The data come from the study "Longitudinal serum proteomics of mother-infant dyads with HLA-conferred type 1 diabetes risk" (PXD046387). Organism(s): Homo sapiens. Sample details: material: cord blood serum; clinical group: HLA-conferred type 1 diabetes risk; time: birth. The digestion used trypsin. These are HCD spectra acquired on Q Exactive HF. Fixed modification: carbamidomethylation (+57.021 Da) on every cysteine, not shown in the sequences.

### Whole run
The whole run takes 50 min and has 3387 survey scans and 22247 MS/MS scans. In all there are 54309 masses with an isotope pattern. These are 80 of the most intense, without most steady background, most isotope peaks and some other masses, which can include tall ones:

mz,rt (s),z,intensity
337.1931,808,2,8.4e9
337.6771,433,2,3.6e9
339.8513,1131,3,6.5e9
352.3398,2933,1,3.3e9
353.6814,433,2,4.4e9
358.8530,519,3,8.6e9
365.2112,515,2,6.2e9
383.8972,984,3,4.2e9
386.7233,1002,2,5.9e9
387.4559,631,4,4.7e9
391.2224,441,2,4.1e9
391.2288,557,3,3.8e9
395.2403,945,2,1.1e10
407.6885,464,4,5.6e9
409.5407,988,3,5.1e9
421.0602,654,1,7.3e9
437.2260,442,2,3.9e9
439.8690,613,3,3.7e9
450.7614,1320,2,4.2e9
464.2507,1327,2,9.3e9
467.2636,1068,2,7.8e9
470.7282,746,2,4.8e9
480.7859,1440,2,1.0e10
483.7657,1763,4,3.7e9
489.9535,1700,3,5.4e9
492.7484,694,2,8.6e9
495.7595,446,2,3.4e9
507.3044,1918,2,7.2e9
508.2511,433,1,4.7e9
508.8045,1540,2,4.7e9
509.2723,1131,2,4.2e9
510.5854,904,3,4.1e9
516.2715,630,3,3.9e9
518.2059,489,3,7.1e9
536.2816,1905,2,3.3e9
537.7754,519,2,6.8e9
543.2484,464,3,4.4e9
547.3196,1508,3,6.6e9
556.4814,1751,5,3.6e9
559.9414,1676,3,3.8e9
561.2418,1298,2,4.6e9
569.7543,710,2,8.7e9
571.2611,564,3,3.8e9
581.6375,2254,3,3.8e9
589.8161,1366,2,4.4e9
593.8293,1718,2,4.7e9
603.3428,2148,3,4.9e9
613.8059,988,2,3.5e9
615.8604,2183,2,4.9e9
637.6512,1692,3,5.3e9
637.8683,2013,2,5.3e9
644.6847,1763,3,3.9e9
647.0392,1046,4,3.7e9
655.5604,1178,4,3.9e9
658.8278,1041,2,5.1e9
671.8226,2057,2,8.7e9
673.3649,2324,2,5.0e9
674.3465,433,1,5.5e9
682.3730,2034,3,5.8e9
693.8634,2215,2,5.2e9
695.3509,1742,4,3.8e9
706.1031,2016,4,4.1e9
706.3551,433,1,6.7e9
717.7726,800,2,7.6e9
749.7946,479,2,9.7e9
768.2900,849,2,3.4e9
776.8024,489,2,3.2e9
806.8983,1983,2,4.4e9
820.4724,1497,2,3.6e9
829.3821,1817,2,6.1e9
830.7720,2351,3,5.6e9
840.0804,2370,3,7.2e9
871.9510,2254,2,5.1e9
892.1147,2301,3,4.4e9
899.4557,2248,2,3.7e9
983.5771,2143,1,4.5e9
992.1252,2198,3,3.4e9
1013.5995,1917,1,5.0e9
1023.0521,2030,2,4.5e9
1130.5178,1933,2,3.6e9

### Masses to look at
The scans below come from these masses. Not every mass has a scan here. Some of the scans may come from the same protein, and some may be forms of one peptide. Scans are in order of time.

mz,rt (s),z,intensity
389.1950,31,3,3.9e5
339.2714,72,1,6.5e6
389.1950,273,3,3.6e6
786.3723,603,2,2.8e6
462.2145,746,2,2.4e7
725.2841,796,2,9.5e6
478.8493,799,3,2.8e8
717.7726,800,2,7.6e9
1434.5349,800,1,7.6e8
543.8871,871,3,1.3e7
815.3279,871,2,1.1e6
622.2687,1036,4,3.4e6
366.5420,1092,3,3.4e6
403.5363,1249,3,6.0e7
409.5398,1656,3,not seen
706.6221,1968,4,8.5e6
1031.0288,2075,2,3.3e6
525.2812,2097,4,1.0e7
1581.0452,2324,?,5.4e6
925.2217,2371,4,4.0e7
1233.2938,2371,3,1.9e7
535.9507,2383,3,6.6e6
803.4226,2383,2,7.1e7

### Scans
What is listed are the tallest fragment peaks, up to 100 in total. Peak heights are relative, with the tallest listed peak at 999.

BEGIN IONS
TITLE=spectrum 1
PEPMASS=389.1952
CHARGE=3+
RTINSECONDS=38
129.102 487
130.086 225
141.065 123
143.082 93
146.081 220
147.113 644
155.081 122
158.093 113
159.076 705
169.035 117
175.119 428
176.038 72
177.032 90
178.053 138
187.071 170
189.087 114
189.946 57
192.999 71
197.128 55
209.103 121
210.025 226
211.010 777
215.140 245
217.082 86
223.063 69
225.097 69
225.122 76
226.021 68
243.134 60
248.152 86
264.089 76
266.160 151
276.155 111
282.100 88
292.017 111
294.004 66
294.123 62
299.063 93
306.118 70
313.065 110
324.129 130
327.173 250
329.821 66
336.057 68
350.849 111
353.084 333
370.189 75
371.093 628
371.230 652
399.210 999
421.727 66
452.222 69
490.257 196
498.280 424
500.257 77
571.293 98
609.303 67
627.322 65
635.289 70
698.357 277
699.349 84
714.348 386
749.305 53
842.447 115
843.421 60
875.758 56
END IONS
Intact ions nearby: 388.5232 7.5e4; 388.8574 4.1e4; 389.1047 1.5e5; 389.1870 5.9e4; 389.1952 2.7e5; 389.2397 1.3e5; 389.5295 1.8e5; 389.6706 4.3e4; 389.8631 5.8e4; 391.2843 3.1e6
Candidate peptides:
1. DAHKSEVAH[Oxidation]R | 0.75
2. anything else | 0.25
Peaks accounted for: y3 (399.210); a2 (159.076); y1 (175.119); y4 (498.280); y6 (714.348); y8^3 (327.173); y8^2 (490.257); b2 (187.071); b3 (324.129); y7 (842.447); y1-NH3 (158.093); b3-H2O (306.118); b4 (452.222); y7^2 (421.727); y5 (627.322)

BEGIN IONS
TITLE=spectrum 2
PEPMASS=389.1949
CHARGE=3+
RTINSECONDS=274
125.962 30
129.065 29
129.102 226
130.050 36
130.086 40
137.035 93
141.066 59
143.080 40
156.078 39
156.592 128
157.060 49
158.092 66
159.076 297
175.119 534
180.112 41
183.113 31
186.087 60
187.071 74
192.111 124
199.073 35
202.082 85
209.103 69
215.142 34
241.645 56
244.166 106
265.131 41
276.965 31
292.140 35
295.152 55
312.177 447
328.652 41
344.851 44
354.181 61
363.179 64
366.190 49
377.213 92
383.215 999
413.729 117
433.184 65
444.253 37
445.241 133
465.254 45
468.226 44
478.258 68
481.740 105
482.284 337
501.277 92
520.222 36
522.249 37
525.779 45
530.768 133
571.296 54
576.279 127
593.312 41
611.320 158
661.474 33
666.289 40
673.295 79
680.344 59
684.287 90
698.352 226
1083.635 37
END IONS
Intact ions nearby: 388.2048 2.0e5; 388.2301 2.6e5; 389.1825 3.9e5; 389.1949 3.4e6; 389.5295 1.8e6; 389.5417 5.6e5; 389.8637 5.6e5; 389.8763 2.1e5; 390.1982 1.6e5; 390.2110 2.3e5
Candidate peptides:
1. DAH[Oxidation]KSEVAHR | 0.90
Peaks accounted for: y3 (383.215); y1 (175.119); y2 (312.177); y4 (482.284); a2 (159.076); y6 (698.352); y5 (611.320); y2^2 (156.592); y3^2 (192.111); y7^2 (413.729); y8-NH3^2 (481.740); b6 (684.287); b2 (187.071); int AH (209.103); y1-NH3 (158.092); y6-H2O (680.344); y4^2 (241.645); y2-NH3 (295.152); y3-NH3 (366.190); y9^2 (525.779); y4-NH3 (465.254); y5-H2O (593.312); b6-H2O (666.289)

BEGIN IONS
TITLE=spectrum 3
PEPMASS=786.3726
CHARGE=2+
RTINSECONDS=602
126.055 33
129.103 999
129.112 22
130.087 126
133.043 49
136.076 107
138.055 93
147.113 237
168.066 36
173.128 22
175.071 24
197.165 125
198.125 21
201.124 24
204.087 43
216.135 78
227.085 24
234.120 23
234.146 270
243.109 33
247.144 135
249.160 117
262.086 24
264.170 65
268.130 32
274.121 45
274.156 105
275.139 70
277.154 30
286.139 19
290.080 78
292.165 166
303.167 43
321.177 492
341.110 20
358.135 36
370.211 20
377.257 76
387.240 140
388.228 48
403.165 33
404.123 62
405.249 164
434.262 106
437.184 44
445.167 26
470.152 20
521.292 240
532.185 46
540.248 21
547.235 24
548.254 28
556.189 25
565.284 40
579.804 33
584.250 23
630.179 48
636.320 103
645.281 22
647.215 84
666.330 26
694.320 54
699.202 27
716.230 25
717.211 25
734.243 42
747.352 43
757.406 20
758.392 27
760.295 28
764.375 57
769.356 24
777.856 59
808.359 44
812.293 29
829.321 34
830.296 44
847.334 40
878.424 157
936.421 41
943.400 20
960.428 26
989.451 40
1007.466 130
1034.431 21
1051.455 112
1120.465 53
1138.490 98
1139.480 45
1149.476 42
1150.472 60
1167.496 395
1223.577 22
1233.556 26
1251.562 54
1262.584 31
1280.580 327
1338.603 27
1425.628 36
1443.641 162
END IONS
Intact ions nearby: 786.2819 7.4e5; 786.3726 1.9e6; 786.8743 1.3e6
Candidate peptides:
1. KYICENQDSISSK | 0.99
Peaks accounted for: y1-H2O (129.103); y3 (321.177); y10 (1167.496); y11 (1280.580); y2 (234.146); y5 (521.292); y1 (147.113); b2 (292.165); b3 (405.249); y12 (1443.641); y8 (878.424); b3-H2O (387.240); y9 (1007.466); y1-NH3 (130.087); int YI-CO (249.160); b8 (1051.455); immonium Y (136.076); y4 (434.262); b2-H2O (274.156); y6 (636.320); b9 (1138.490); int CE (290.080); y2-H2O (216.135); a3 (377.257); b2-NH3 (275.139); a2 (264.170); int CEN (404.123); y10-NH3 (1150.472); prec-NH3^2 (777.856); y7 (764.375); b10 (1251.562); b5 (694.320); b9-H2O (1120.465); immonium C(cam) (133.043); b3-NH3 (388.228); int CENQ (532.185); int IC (274.121); b6 (808.359); int YIC (437.184); y3-H2O (303.167); y7-NH3 (747.352); y10-H2O (1149.476); b7 (936.421); b4 (565.284); y9-H2O (989.451); int NQD (358.135); b12 (1425.628); int ICE (403.165); int NQ (243.109); y11-H2O (1262.584); int YI (277.154); b4-NH3 (548.254); b11 (1338.603); int NQDS (445.167); a5 (666.330); b10-H2O (1233.556); int SS (175.071); int SI (201.124); int CE-CO (262.086); y10^2 (584.250); int SI-CO (173.128); a10 (1223.577); b8-NH3 (1034.431)

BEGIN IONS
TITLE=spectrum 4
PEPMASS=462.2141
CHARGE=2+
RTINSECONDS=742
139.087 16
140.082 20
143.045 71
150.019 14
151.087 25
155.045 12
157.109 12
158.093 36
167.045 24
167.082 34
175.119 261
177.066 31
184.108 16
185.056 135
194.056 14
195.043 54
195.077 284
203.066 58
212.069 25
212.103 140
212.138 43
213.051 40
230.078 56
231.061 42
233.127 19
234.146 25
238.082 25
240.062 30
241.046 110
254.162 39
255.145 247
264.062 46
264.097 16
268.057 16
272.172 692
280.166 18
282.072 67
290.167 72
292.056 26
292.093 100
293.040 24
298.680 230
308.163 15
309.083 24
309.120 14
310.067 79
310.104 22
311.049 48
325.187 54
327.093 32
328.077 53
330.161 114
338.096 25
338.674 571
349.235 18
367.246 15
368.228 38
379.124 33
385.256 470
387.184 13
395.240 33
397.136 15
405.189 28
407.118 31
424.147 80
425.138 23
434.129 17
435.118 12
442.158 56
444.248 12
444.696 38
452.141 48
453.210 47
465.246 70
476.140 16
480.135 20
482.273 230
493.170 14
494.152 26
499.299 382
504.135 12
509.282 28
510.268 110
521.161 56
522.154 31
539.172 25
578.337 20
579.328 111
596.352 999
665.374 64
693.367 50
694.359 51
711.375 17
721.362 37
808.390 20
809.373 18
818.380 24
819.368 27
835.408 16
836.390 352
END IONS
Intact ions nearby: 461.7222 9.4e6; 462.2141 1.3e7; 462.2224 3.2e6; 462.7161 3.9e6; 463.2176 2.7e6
Candidate peptides:
1. DDN[Ammonia-loss]PNLPR | 0.75
2. anything else | 0.25
Peaks accounted for: y5 (596.352); y2 (272.172); y6-NH3^2 (338.674); y3 (385.256); y4 (499.299); int N[Ammonia-loss]P (195.077); y1 (175.119); y2-NH3 (255.145); y5^2 (298.680); y4-NH3 (482.273); int PN (212.103); y5-NH3 (579.328); int DN[Ammonia-loss]PN (424.147); b3-H2O (310.067); y5-NH3^2 (290.167); a2 (203.066); b5-H2O (521.161); int PNL (325.187); b3 (328.077); y6 (693.367); b3-NH3 (311.049); prec-H2O^2 (453.210); b2 (231.061); b2-H2O (213.051); y2-H2O (254.162); y3-NH3 (368.228); y1-NH3 (158.093); int N[Ammonia-loss]P-CO (167.082); b4-H2O (407.118); b5 (539.172); int DN[Ammonia-loss]P (310.104); y7 (808.390); int PN-CO (184.108); y3-H2O (367.246); int N[Ammonia-loss]PN (309.120); y1-H2O (157.109)

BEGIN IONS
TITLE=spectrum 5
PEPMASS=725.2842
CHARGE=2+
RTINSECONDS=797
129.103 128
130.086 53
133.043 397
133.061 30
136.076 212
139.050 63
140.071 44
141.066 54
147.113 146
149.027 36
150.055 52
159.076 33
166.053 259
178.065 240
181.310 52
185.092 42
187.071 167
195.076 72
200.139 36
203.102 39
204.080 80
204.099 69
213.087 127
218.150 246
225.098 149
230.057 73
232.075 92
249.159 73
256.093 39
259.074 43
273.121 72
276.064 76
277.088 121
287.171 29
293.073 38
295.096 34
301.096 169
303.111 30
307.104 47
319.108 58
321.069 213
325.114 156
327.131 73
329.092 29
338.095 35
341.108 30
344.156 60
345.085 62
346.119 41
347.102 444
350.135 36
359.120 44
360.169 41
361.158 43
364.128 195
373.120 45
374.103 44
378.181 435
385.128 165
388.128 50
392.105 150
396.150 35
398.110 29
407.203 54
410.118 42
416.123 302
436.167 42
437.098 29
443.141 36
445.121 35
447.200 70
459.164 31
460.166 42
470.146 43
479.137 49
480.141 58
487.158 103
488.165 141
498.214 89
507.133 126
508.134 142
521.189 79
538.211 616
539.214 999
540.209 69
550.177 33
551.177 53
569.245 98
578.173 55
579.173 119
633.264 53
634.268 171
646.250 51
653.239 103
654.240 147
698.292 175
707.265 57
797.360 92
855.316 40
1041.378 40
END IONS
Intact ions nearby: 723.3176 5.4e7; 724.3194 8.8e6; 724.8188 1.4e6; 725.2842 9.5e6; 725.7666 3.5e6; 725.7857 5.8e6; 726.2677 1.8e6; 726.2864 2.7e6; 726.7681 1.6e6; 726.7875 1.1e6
Candidate peptides:
1. SHCIAEVENDEM[Oxidation] | 0.90
Peaks accounted for: immonium C(cam) (133.043); y1 (166.053); b6 (698.292); b3 (385.128); b2 (225.098); y2-H2O (277.088); b5 (569.245); b7 (797.360); b4 (498.214); y4-CH4SO (460.166); y3 (410.118); y2 (295.096)

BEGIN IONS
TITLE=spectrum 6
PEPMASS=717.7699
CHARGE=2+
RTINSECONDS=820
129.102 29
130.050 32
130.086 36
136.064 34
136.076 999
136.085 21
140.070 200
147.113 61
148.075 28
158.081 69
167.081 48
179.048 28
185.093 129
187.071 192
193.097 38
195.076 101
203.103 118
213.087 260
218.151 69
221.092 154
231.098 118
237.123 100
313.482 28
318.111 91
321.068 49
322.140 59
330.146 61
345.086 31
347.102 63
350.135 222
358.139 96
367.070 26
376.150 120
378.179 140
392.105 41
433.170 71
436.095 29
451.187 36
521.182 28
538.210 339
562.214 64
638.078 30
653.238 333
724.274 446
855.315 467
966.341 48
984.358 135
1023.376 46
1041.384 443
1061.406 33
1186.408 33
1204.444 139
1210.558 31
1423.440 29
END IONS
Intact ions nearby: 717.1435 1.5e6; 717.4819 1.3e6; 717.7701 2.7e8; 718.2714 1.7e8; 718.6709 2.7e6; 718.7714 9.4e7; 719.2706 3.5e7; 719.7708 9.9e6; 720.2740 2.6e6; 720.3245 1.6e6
Candidate peptides:
1. ETYGEMADCCAK | 0.99
Peaks accounted for: immonium Y (136.076); y7 (855.315); y6 (724.274); y9 (1041.384); y4 (538.210); y5 (653.238); b2-H2O (213.087); int YGE (350.135); int GE (187.071); int YG (221.092); y3 (378.179); y10 (1204.444); y8 (984.358); b3-H2O (376.150); a2 (203.103); b2 (231.098); int GEM (318.111); b4-H2O (433.170); y2 (218.151); b5-H2O (562.214); int ADC (347.102); y1 (147.113); int TYG (322.140); int CC (321.068); y8-H2O (966.341); y9-H2O (1023.376); int CCA (392.105); int YG-CO (193.097); b4 (451.187); y1-NH3 (130.086); int DCC (436.095); y1-H2O (129.102); y4-NH3 (521.182)

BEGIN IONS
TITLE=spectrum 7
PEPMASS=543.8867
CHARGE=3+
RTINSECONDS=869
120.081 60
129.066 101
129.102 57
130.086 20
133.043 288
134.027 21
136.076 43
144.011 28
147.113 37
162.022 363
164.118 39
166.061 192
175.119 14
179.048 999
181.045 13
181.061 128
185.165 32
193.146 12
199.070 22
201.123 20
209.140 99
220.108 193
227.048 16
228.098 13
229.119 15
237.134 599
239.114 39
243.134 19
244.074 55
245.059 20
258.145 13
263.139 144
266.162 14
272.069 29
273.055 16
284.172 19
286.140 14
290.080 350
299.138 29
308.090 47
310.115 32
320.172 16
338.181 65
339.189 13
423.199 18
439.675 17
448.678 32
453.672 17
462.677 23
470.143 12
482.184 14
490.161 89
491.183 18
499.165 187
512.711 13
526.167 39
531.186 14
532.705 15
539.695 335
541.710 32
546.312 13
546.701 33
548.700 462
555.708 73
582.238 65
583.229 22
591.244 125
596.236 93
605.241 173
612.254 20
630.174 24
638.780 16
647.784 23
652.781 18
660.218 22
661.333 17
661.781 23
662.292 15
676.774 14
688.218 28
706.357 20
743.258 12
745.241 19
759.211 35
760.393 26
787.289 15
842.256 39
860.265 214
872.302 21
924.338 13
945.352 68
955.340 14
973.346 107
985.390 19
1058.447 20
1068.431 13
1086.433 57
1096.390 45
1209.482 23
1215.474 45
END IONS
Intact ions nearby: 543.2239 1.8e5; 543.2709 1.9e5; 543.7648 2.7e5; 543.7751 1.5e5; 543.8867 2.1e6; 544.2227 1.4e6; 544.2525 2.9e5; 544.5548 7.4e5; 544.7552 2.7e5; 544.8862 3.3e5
Candidate peptides:
1. VHTECCHGDLLEC | 0.99
Peaks accounted for: y1 (179.048); b2 (237.134); b9^2 (548.700); y2-H2O (290.080); b9-H2O^2 (539.695); immonium C(cam) (133.043); b10^2 (605.241); a2 (209.140); b10-H2O^2 (596.236); b3 (338.181); y2 (308.090); b9 (1096.390); int HT (239.114); int HGD (310.115); b10 (1209.482); b7^2 (462.677); b11^2 (661.781); int DL-CO (201.123); int LE (243.134); y8-H2O (985.390); b11-H2O^2 (652.781); b8^2 (491.183); int HGDL (423.199); b7-H2O^2 (453.672); b3-H2O (320.172); b6 (787.289); int DL (229.119); b8-H2O^2 (482.184); int GDL (286.140); b7 (924.338); int CHGD (470.143)

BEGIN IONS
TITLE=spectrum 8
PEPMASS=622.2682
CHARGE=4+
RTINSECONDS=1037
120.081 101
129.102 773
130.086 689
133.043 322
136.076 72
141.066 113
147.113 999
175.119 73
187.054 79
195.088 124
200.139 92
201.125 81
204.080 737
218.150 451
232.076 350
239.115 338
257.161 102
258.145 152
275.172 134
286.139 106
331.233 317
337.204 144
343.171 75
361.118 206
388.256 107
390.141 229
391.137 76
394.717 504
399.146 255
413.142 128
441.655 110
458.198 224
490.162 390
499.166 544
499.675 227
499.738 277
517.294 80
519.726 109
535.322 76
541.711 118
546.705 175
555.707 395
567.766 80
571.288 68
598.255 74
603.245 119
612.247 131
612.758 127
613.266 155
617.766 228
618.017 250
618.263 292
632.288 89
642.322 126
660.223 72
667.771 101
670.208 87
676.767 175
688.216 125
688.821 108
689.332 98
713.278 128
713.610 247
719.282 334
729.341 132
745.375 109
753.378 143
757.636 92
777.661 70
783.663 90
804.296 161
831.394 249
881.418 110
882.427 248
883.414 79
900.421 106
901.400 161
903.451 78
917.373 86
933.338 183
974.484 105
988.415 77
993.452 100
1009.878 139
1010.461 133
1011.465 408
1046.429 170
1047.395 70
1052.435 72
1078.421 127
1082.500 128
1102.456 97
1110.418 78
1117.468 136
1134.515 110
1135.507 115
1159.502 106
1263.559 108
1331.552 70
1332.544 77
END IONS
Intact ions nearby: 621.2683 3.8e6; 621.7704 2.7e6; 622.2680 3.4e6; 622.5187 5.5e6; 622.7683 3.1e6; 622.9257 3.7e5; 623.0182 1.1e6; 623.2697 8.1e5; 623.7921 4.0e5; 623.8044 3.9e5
Candidate peptides:
1. HTECCHGDLLECADDRADLAK | 0.99
Peaks accounted for: y1 (147.113); y1-H2O (129.102); int CA-CO (204.080); y1-NH3 (130.086); b8^2 (499.166); y7^2 (394.717); y2 (218.150); b9^2 (555.707); b8-H2O^2 (490.162); int CA (232.076); b2 (239.115); b18^3 (719.282); immonium C(cam) (133.043); y3 (331.233); prec-NH3^4 13C (618.263); prec-NH3^4 (618.017); y15^2 (831.394); prec-H2O^4 (617.766); int ADDR (458.198); int ECA (361.118); b11^2 (676.767); b9-H2O^2 (546.705); y6^2 (337.204); b10^2 (612.247); b6^2 (413.142); b18^2 (1078.421); b5 (688.216); int HG (195.088); b10-H2O^2 (603.245); y10 (1134.515); b7^2 (441.655); y13^2 (745.375); y12^2 (688.821); y11 (1263.559); int GDL (286.139); y9 (974.484); b11-H2O^2 (667.771); y2-H2O (200.139); y20^3 (783.663); y11^2 (632.288); b5-H2O (670.208); y2-NH3 (201.125); y10^2 (567.766); y5 (517.294); y8 (903.451); b9 (1110.418); int DRA (343.171); a5 (660.223)

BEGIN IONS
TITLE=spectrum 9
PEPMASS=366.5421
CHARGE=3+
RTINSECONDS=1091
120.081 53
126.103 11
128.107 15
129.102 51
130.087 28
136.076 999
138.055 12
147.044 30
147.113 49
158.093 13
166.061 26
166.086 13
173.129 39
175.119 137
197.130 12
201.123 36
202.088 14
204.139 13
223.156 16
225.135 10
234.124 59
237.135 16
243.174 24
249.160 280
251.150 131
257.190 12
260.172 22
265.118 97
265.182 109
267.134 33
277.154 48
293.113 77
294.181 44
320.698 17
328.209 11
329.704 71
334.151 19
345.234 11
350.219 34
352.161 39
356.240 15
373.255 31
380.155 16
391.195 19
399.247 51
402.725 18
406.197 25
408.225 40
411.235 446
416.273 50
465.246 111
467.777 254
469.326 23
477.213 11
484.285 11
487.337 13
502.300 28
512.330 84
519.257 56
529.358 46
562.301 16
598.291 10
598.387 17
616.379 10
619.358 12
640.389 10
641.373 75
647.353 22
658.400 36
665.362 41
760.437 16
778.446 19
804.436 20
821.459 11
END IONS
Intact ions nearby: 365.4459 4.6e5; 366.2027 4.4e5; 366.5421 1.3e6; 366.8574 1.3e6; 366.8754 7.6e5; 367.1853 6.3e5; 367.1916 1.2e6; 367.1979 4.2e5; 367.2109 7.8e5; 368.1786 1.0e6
Candidate peptides:
1. YLYEIAR[Methyl]R | 0.90
Peaks accounted for: immonium Y (136.076); y6^2 (411.235); a2 (249.160); y7^2 (467.777); y1 (175.119); y4^2 (265.182); int YE-CO (265.118); y4-NH3 (512.330); int YE (293.113); y5-NH3 (641.373); y5^2 (329.704); y3-NH3 (399.247); y3 (416.273); b2 (277.154); y4 (529.358); y5 (658.400); int LYE (406.197); y6-NH3 (804.436); y6-NH3^2 (402.725); y5-H2O^2 (320.698); y1-NH3 (158.093); y6 (821.459); y2 (345.234); int EIAR[Methyl] (484.285); y2-NH3 (328.209); y5-H2O (640.389)

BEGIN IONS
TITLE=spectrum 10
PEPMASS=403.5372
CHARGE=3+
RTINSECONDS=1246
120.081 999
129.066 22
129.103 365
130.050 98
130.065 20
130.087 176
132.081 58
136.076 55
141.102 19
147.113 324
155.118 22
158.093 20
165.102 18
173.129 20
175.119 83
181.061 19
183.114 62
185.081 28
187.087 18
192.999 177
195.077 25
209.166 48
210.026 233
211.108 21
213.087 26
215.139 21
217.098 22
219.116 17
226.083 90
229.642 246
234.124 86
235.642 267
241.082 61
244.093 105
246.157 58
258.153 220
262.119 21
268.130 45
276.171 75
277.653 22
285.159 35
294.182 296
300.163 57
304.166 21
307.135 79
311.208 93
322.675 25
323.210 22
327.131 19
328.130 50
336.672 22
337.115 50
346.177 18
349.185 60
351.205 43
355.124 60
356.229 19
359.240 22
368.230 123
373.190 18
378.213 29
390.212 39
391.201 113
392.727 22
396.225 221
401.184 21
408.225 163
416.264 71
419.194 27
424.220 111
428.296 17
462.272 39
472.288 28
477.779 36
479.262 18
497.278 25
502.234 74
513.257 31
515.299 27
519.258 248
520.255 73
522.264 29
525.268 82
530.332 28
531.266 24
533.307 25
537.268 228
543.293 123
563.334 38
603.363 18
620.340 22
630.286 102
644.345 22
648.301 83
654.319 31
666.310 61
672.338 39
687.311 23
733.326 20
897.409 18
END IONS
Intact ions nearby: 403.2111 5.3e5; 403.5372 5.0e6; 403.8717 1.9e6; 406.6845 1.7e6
Candidate peptides:
1. FKD[Dehydrated]LGEENFK | 0.60
2. FKDLGE[Dehydrated]ENFK | 0.20
3. anything else | 0.20
Localization is not certain.
Fragments explained for the first candidate: immonium F (120.081); y1-H2O (129.103); y1 (147.113); y2 (294.182); y4-H2O (519.258); y4 (537.268); int KD[Dehydrated]LG (396.225); y1-NH3 (130.087); y3 (408.225); b5 (543.293); y3-NH3 (391.201); y5-H2O (648.301); b2 (276.171); y5 (666.310); int D[Dehydrated]LG (268.130); b6 (672.338); y3-H2O (390.212); b6-H2O (654.319); y9-H2O^2 (522.264); a5 (515.299); y9^2 (531.266); a6 (644.345); b6^2 (336.672); b3 (373.190); b8-H2O (897.409)

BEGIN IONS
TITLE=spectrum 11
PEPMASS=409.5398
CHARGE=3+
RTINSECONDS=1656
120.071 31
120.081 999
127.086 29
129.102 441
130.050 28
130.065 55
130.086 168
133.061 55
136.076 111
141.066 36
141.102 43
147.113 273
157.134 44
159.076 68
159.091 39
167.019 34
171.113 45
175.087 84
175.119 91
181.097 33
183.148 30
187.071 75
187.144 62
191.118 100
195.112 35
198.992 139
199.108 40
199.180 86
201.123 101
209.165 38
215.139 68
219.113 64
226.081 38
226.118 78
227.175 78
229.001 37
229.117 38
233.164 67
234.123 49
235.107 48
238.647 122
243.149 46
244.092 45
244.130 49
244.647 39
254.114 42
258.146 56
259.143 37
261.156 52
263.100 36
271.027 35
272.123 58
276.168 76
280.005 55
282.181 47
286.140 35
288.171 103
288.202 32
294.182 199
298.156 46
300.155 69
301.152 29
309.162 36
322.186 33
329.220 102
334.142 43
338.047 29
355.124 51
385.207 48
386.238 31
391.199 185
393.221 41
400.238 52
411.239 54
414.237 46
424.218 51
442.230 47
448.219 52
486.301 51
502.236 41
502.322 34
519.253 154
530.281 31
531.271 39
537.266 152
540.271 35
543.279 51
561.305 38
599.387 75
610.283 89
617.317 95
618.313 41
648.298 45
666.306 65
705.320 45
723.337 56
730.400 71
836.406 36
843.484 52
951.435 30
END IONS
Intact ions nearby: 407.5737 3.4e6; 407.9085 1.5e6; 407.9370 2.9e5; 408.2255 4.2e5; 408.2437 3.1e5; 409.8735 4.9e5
Candidate peptides:
1. FKDLGEENFK | 0.99
Peaks accounted for: immonium F (120.081); y1-H2O (129.102); y1 (147.113); y2 (294.182); b3 (391.199); y1-NH3 (130.086); y4-H2O (519.253); y4 (537.266); b2 (276.168); int LGE (300.155); y5 (666.306); y6 (723.337); b4-NH3^2 (244.130); int KDLG (414.237); y5-H2O (648.298); y6-H2O (705.320); y9-H2O^2 (531.271); b5 (561.305); b2-NH3 (259.143); y7 (836.406); int DLG (286.140); y9^2 (540.271); y8 (951.435)

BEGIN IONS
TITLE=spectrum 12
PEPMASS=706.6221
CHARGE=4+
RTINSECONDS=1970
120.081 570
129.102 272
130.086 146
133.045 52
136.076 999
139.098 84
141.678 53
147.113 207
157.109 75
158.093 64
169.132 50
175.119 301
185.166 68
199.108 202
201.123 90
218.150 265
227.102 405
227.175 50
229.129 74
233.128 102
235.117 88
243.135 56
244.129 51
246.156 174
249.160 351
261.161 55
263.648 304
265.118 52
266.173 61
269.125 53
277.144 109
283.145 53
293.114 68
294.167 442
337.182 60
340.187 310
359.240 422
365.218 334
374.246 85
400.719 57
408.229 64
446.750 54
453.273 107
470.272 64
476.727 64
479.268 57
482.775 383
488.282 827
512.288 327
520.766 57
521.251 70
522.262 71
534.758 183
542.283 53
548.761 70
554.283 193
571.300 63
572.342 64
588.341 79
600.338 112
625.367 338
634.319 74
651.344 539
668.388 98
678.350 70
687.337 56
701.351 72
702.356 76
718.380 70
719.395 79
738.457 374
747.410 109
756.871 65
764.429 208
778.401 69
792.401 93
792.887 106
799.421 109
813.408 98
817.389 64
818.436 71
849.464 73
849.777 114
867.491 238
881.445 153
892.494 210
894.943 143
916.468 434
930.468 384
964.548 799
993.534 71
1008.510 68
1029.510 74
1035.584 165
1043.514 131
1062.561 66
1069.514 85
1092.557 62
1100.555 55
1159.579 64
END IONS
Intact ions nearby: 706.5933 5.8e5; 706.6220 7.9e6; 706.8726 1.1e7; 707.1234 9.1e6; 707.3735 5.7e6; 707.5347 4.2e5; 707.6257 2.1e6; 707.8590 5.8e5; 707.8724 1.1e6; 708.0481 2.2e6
Candidate peptides:
1. YLYEIARRHP[Oxidation]YFYAPELLFFAK | 0.50
2. YLYEIARRH[Oxidation]PYFYAPELLFFAK | 0.20
3. anything else | 0.30
Localization is not certain.
Fragments explained for the first candidate: immonium Y (136.076); y8 (964.548); immonium F (120.081); b14^2 (930.468); y8^2 (482.775); y6 (738.457); a2 (249.160); y5 (625.367); y3 (365.218); y4 (512.288); int PEL (340.187); y1-H2O (129.102); y2 (218.150); y7 (867.491); y1 (147.113); y9 (1035.584); y1-NH3 (130.086); b13^2 (894.943); b16^2 (1043.514); y20^3 (849.777); int PELLF (600.338); int PELLFF (747.410); int PELL (453.273); b12^2 (813.408); y2-NH3 (201.123); int LLF (374.246); prec-NH3^4 (702.356); y17-H2O^2 (1062.561); int LFF (408.229); int EIAR (470.272); int LFFA (479.268)

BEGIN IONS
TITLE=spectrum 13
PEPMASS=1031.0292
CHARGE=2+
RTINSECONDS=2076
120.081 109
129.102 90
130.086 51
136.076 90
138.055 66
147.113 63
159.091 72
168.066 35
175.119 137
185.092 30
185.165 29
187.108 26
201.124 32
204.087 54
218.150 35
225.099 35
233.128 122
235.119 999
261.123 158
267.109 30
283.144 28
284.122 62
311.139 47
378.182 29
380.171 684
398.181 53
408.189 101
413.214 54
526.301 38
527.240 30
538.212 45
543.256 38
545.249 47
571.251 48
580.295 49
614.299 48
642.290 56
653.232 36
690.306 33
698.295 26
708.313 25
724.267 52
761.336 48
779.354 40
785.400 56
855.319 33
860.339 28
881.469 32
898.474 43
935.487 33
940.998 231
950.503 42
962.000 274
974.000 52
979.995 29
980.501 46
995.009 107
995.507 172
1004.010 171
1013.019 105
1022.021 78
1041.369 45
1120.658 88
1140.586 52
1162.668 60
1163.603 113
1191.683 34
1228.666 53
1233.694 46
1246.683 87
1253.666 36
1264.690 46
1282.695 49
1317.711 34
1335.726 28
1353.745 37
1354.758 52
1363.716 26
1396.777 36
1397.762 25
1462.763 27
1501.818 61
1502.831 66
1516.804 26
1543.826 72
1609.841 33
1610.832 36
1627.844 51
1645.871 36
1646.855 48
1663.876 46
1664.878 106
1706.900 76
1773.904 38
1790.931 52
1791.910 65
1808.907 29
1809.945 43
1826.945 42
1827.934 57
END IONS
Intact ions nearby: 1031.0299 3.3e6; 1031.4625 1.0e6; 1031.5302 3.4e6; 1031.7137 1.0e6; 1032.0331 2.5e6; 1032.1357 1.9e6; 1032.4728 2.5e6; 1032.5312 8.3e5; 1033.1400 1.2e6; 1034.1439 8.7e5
Candidate peptides:
1. HPYFYAPELLFFAK[Hex]R | 0.40
2. anything else | 0.60
Peaks accounted for: b2 (235.119); b3-H2O (380.171); y1 (175.119); immonium F (120.081); int PYF (408.189); immonium Y (136.076); prec-H2O^2 (1022.021); y13 13C (1827.934); int PYFYA (642.290); b3 (398.181); y10 13C (1354.758); y9 (1282.695); b6-H2O (761.336); y12-NH3 (1646.855); int PYFY (571.251); b4 (545.249); y12 (1663.876); y9-H2O (1264.690); y13 (1826.945); b6 (779.354); y10 (1353.745); y12-H2O (1645.871); b5-H2O (690.306); b4-H2O (527.240); y13-H2O (1808.907); y10-H2O (1335.726); y11 (1516.804); b5 (708.313)

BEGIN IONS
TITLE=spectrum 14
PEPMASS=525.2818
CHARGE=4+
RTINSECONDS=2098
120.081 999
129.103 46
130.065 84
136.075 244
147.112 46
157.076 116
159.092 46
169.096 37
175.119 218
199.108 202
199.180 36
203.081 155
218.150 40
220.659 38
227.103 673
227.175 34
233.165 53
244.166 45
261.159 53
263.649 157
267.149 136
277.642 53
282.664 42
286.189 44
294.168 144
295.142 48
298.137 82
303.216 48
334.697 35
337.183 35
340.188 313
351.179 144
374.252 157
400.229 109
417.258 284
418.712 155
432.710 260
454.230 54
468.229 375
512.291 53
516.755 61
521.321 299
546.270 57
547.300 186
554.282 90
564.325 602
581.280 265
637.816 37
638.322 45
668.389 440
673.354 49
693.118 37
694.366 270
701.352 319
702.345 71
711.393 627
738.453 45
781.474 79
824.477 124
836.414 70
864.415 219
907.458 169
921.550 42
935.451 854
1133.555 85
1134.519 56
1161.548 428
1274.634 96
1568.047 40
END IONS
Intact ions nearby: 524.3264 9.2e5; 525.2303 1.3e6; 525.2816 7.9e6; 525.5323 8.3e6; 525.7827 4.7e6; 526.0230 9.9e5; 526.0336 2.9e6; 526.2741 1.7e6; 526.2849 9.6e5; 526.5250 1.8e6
Candidate peptides:
1. RHPYFYAPELLFFAK[Carbamyl]R | 0.85
2. anything else | 0.15
Peaks accounted for: immonium F (120.081); b7 (935.451); int PE (227.103); y5 (711.393); y4 (564.325); b9 (1161.548); b7^2 (468.229); b5 (701.352); int PEL (340.188); y3 (417.258); b11^2 (694.366); b9^2 (581.280); b6^2 (432.710); immonium Y (136.075); b6 (864.415); y1 (175.119); int PE-CO (199.108); y4-NH3 (547.300); a7 (907.458); b2 (294.168); b5^2 (351.179); int FF-CO (267.149); y6 (824.477); y3-NH3 (400.229); b10 (1274.634); b4 (554.282); a9 (1133.555); int APE (298.137); b8^2 (516.755); int LF-CO (233.165); b4^2 (277.642); int LF (261.159); a5 (673.354); int FF (295.142); b10^2 13C (638.322); y4^2 (282.664); int AP (169.096); b10^2 (637.816); int LL-CO (199.180); int LL (227.175)

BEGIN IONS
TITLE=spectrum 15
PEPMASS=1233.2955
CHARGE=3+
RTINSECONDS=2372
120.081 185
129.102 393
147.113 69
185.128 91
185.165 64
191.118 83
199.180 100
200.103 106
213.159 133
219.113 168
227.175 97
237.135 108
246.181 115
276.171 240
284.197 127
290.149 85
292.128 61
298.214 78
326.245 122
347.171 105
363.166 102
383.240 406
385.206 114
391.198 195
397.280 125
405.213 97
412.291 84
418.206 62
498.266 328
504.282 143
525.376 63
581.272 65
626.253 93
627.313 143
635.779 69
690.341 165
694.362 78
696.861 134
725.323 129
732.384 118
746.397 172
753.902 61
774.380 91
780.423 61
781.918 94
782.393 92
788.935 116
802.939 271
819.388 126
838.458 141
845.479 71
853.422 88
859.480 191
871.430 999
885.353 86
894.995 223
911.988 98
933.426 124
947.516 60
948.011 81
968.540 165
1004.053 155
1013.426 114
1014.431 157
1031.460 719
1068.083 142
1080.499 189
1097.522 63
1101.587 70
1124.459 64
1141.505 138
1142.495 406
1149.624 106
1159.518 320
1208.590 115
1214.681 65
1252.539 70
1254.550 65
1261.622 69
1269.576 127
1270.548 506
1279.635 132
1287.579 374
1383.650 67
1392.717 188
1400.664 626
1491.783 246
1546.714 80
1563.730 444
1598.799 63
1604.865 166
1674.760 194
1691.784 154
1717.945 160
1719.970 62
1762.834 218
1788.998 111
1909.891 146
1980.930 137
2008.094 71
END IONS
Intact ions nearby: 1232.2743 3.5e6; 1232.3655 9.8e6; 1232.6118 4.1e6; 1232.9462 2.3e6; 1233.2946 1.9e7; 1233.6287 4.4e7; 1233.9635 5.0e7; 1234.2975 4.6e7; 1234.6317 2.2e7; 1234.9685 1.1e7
Relative to scan 11, the neutral mass is about 2471.27 Da heavier. Shared peaks include that scan's b2, b3 and y1.
Candidate peptides:
1. FKDLGEENFKALVLIAFAQYLQQCPFEDHVK | 0.99
Peaks accounted for: y7 (871.430); y8 (1031.460); y11 (1400.664); y10-NH3 (1270.548); y12 (1563.730); y9-NH3 (1142.495); y3 (383.240); y1-H2O (129.102); y10 (1287.579); y4 (498.266); y9 (1159.518); b14^2 (802.939); b13 (1491.783); b2 (276.171); b16^2 (894.995); y14 (1762.834); b3 (391.198); y13-NH3 (1674.760); b15^2 (859.480); b9 (1080.499); b12 (1392.717); immonium F (120.081); b13^2 (746.397); int AF (219.113); b14 (1604.865); b6 (690.341); b17^2 (968.540); b15 (1717.945); y8-NH3 (1014.431); b18^2 (1004.053); y13 (1691.784); y15 (1909.891); y5 (627.313); b4 (504.282); b19^2 (1068.083); y9-H2O (1141.505); y16 (1980.930); b12^2 (696.861); int LV (213.159); b11 (1279.635); int PFEDHV (725.323); y10-H2O (1269.576); int ALV (284.197); b7 (819.388); int ALVL (397.280); b8 (933.426); int LVL (326.245); b10 (1208.590); y2 (246.181); b16 (1788.998); int HV (237.135); int AQ (200.103); b20^2 (1149.624); int FAQ (347.171); int AQY (363.166); int LI-CO (199.180); int LI (227.175); int QYL (405.213); int PFEDH (626.253); y6 (774.380); int AL (185.128); y7-H2O (853.422); int AFA (290.149); int KALV (412.291); int AF-CO (191.118); y12-NH3 (1546.714); int LIA (298.214); y1 (147.113); y10-NH3^2 (635.779); b11-H2O (1261.622); y11-NH3 (1383.650); int LV-CO (185.165); int AFAQ (418.206); int QY (292.128)

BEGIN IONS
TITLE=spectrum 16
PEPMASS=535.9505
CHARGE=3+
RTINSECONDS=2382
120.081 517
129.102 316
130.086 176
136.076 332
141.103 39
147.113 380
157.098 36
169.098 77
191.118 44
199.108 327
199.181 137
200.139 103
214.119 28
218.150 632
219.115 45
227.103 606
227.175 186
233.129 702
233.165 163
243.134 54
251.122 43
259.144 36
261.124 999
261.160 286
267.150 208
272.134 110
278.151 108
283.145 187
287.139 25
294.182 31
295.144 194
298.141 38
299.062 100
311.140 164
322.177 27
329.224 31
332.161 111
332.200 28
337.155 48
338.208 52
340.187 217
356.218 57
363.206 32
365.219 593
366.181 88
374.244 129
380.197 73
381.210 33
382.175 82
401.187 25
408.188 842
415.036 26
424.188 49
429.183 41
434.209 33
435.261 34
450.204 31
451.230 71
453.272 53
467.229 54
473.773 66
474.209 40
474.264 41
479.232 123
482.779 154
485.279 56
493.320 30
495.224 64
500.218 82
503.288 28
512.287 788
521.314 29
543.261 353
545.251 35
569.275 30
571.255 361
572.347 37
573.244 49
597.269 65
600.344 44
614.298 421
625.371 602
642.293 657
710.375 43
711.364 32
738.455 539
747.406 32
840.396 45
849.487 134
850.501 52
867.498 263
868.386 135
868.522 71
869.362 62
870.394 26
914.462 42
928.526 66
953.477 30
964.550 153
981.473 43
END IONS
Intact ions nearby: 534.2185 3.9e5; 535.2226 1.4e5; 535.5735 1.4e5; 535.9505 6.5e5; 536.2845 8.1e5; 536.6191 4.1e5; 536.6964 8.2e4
Candidate peptides:
1. PYFYAPELLFFAK | 0.99
Peaks accounted for: b2 (261.124); b3 (408.188); y4 (512.287); a2 (233.129); b5 (642.293); y2 (218.150); int PE (227.103); y5 (625.371); y3 (365.219); y6 (738.455); immonium F (120.081); a5 (614.298); y1 (147.113); b4 (571.255); a4 (543.261); immonium Y (136.076); int PE-CO (199.108); y1-H2O (129.102); int LF (261.160); y7 (867.498); int PEL (340.187); int FF-CO (267.150); int FF (295.144); int YF-CO (283.145); int LL (227.175); y1-NH3 (130.086); int YF (311.140); int LF-CO (233.165); y8^2 (482.779); y8 (964.550); int LL-CO (199.181); b7 (868.386); y7-H2O (849.487); int LLF (374.244); int FYAP (479.232); int YAP (332.161); y2-H2O (200.139); int FFA (366.181); int FYA (382.175); int AP (169.098); a3 (380.197); y8-H2O^2 (473.773); int ELL (356.218); int EL (243.134); int PELL (453.272); int ELL-H2O (338.208); a7 (840.396); int FA (219.115); int FA-CO (191.118); int PELLF (600.344); b8 (981.473); y8-NH3^2 (474.264); int AP-CO (141.103); int APE (298.141); int PELLFF (747.406); a8 (953.477); int LLFF (521.314); int ELLF (503.288); int PEL-H2O (322.177)

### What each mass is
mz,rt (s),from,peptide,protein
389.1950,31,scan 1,DAHKSEVAH[Oxidation]R (uncertain),"ALB, if the peptide is right"
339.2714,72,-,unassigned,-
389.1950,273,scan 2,DAH[Oxidation]KSEVAHR,ALB
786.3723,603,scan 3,KYICENQDSISSK,ALB
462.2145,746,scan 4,DDN[Ammonia-loss]PNLPR (uncertain),"ALB, if the peptide is right"
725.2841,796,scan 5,SHCIAEVENDEM[Oxidation],ALB
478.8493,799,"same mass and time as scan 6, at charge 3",ETYGEMADCCAK,ALB
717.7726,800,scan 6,ETYGEMADCCAK,ALB
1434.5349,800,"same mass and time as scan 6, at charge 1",ETYGEMADCCAK,ALB
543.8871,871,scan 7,VHTECCHGDLLEC,ALB
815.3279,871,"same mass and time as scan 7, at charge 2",VHTECCHGDLLEC,ALB
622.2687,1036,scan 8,HTECCHGDLLECADDRADLAK,ALB
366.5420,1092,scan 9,YLYEIAR[Methyl]R,ALB
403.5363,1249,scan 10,FKD[Dehydrated]LGEENFK (uncertain),"ALB, if the peptide is right"
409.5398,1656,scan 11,FKDLGEENFK,ALB
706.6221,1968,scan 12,YLYEIARRHP[Oxidation]YFYAPELLFFAK (only a guess),"ALB, if the peptide is right"
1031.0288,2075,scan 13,HPYFYAPELLFFAK[Hex]R (only a guess),"ALB, if the peptide is right"
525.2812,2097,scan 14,RHPYFYAPELLFFAK[Carbamyl]R,ALB
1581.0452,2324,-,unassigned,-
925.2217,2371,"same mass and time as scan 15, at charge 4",FKDLGEENFKALVLIAFAQYLQQCPFEDHVK,ALB
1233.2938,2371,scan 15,FKDLGEENFKALVLIAFAQYLQQCPFEDHVK,ALB
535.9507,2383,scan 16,PYFYAPELLFFAK,ALB
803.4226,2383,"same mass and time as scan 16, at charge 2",PYFYAPELLFFAK,ALB

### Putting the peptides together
- Scans 2, 3, 5, 6, 7, 8, 9, 11, 14, 15 and 16: 11 peptides of Albumin (ALB, P02768). These scans cover residues 25-65, 106-117, 162-184, 265-298 and 311-322 of its 609 residues. Scans 1, 4, 10, 12 and 13 may belong here too.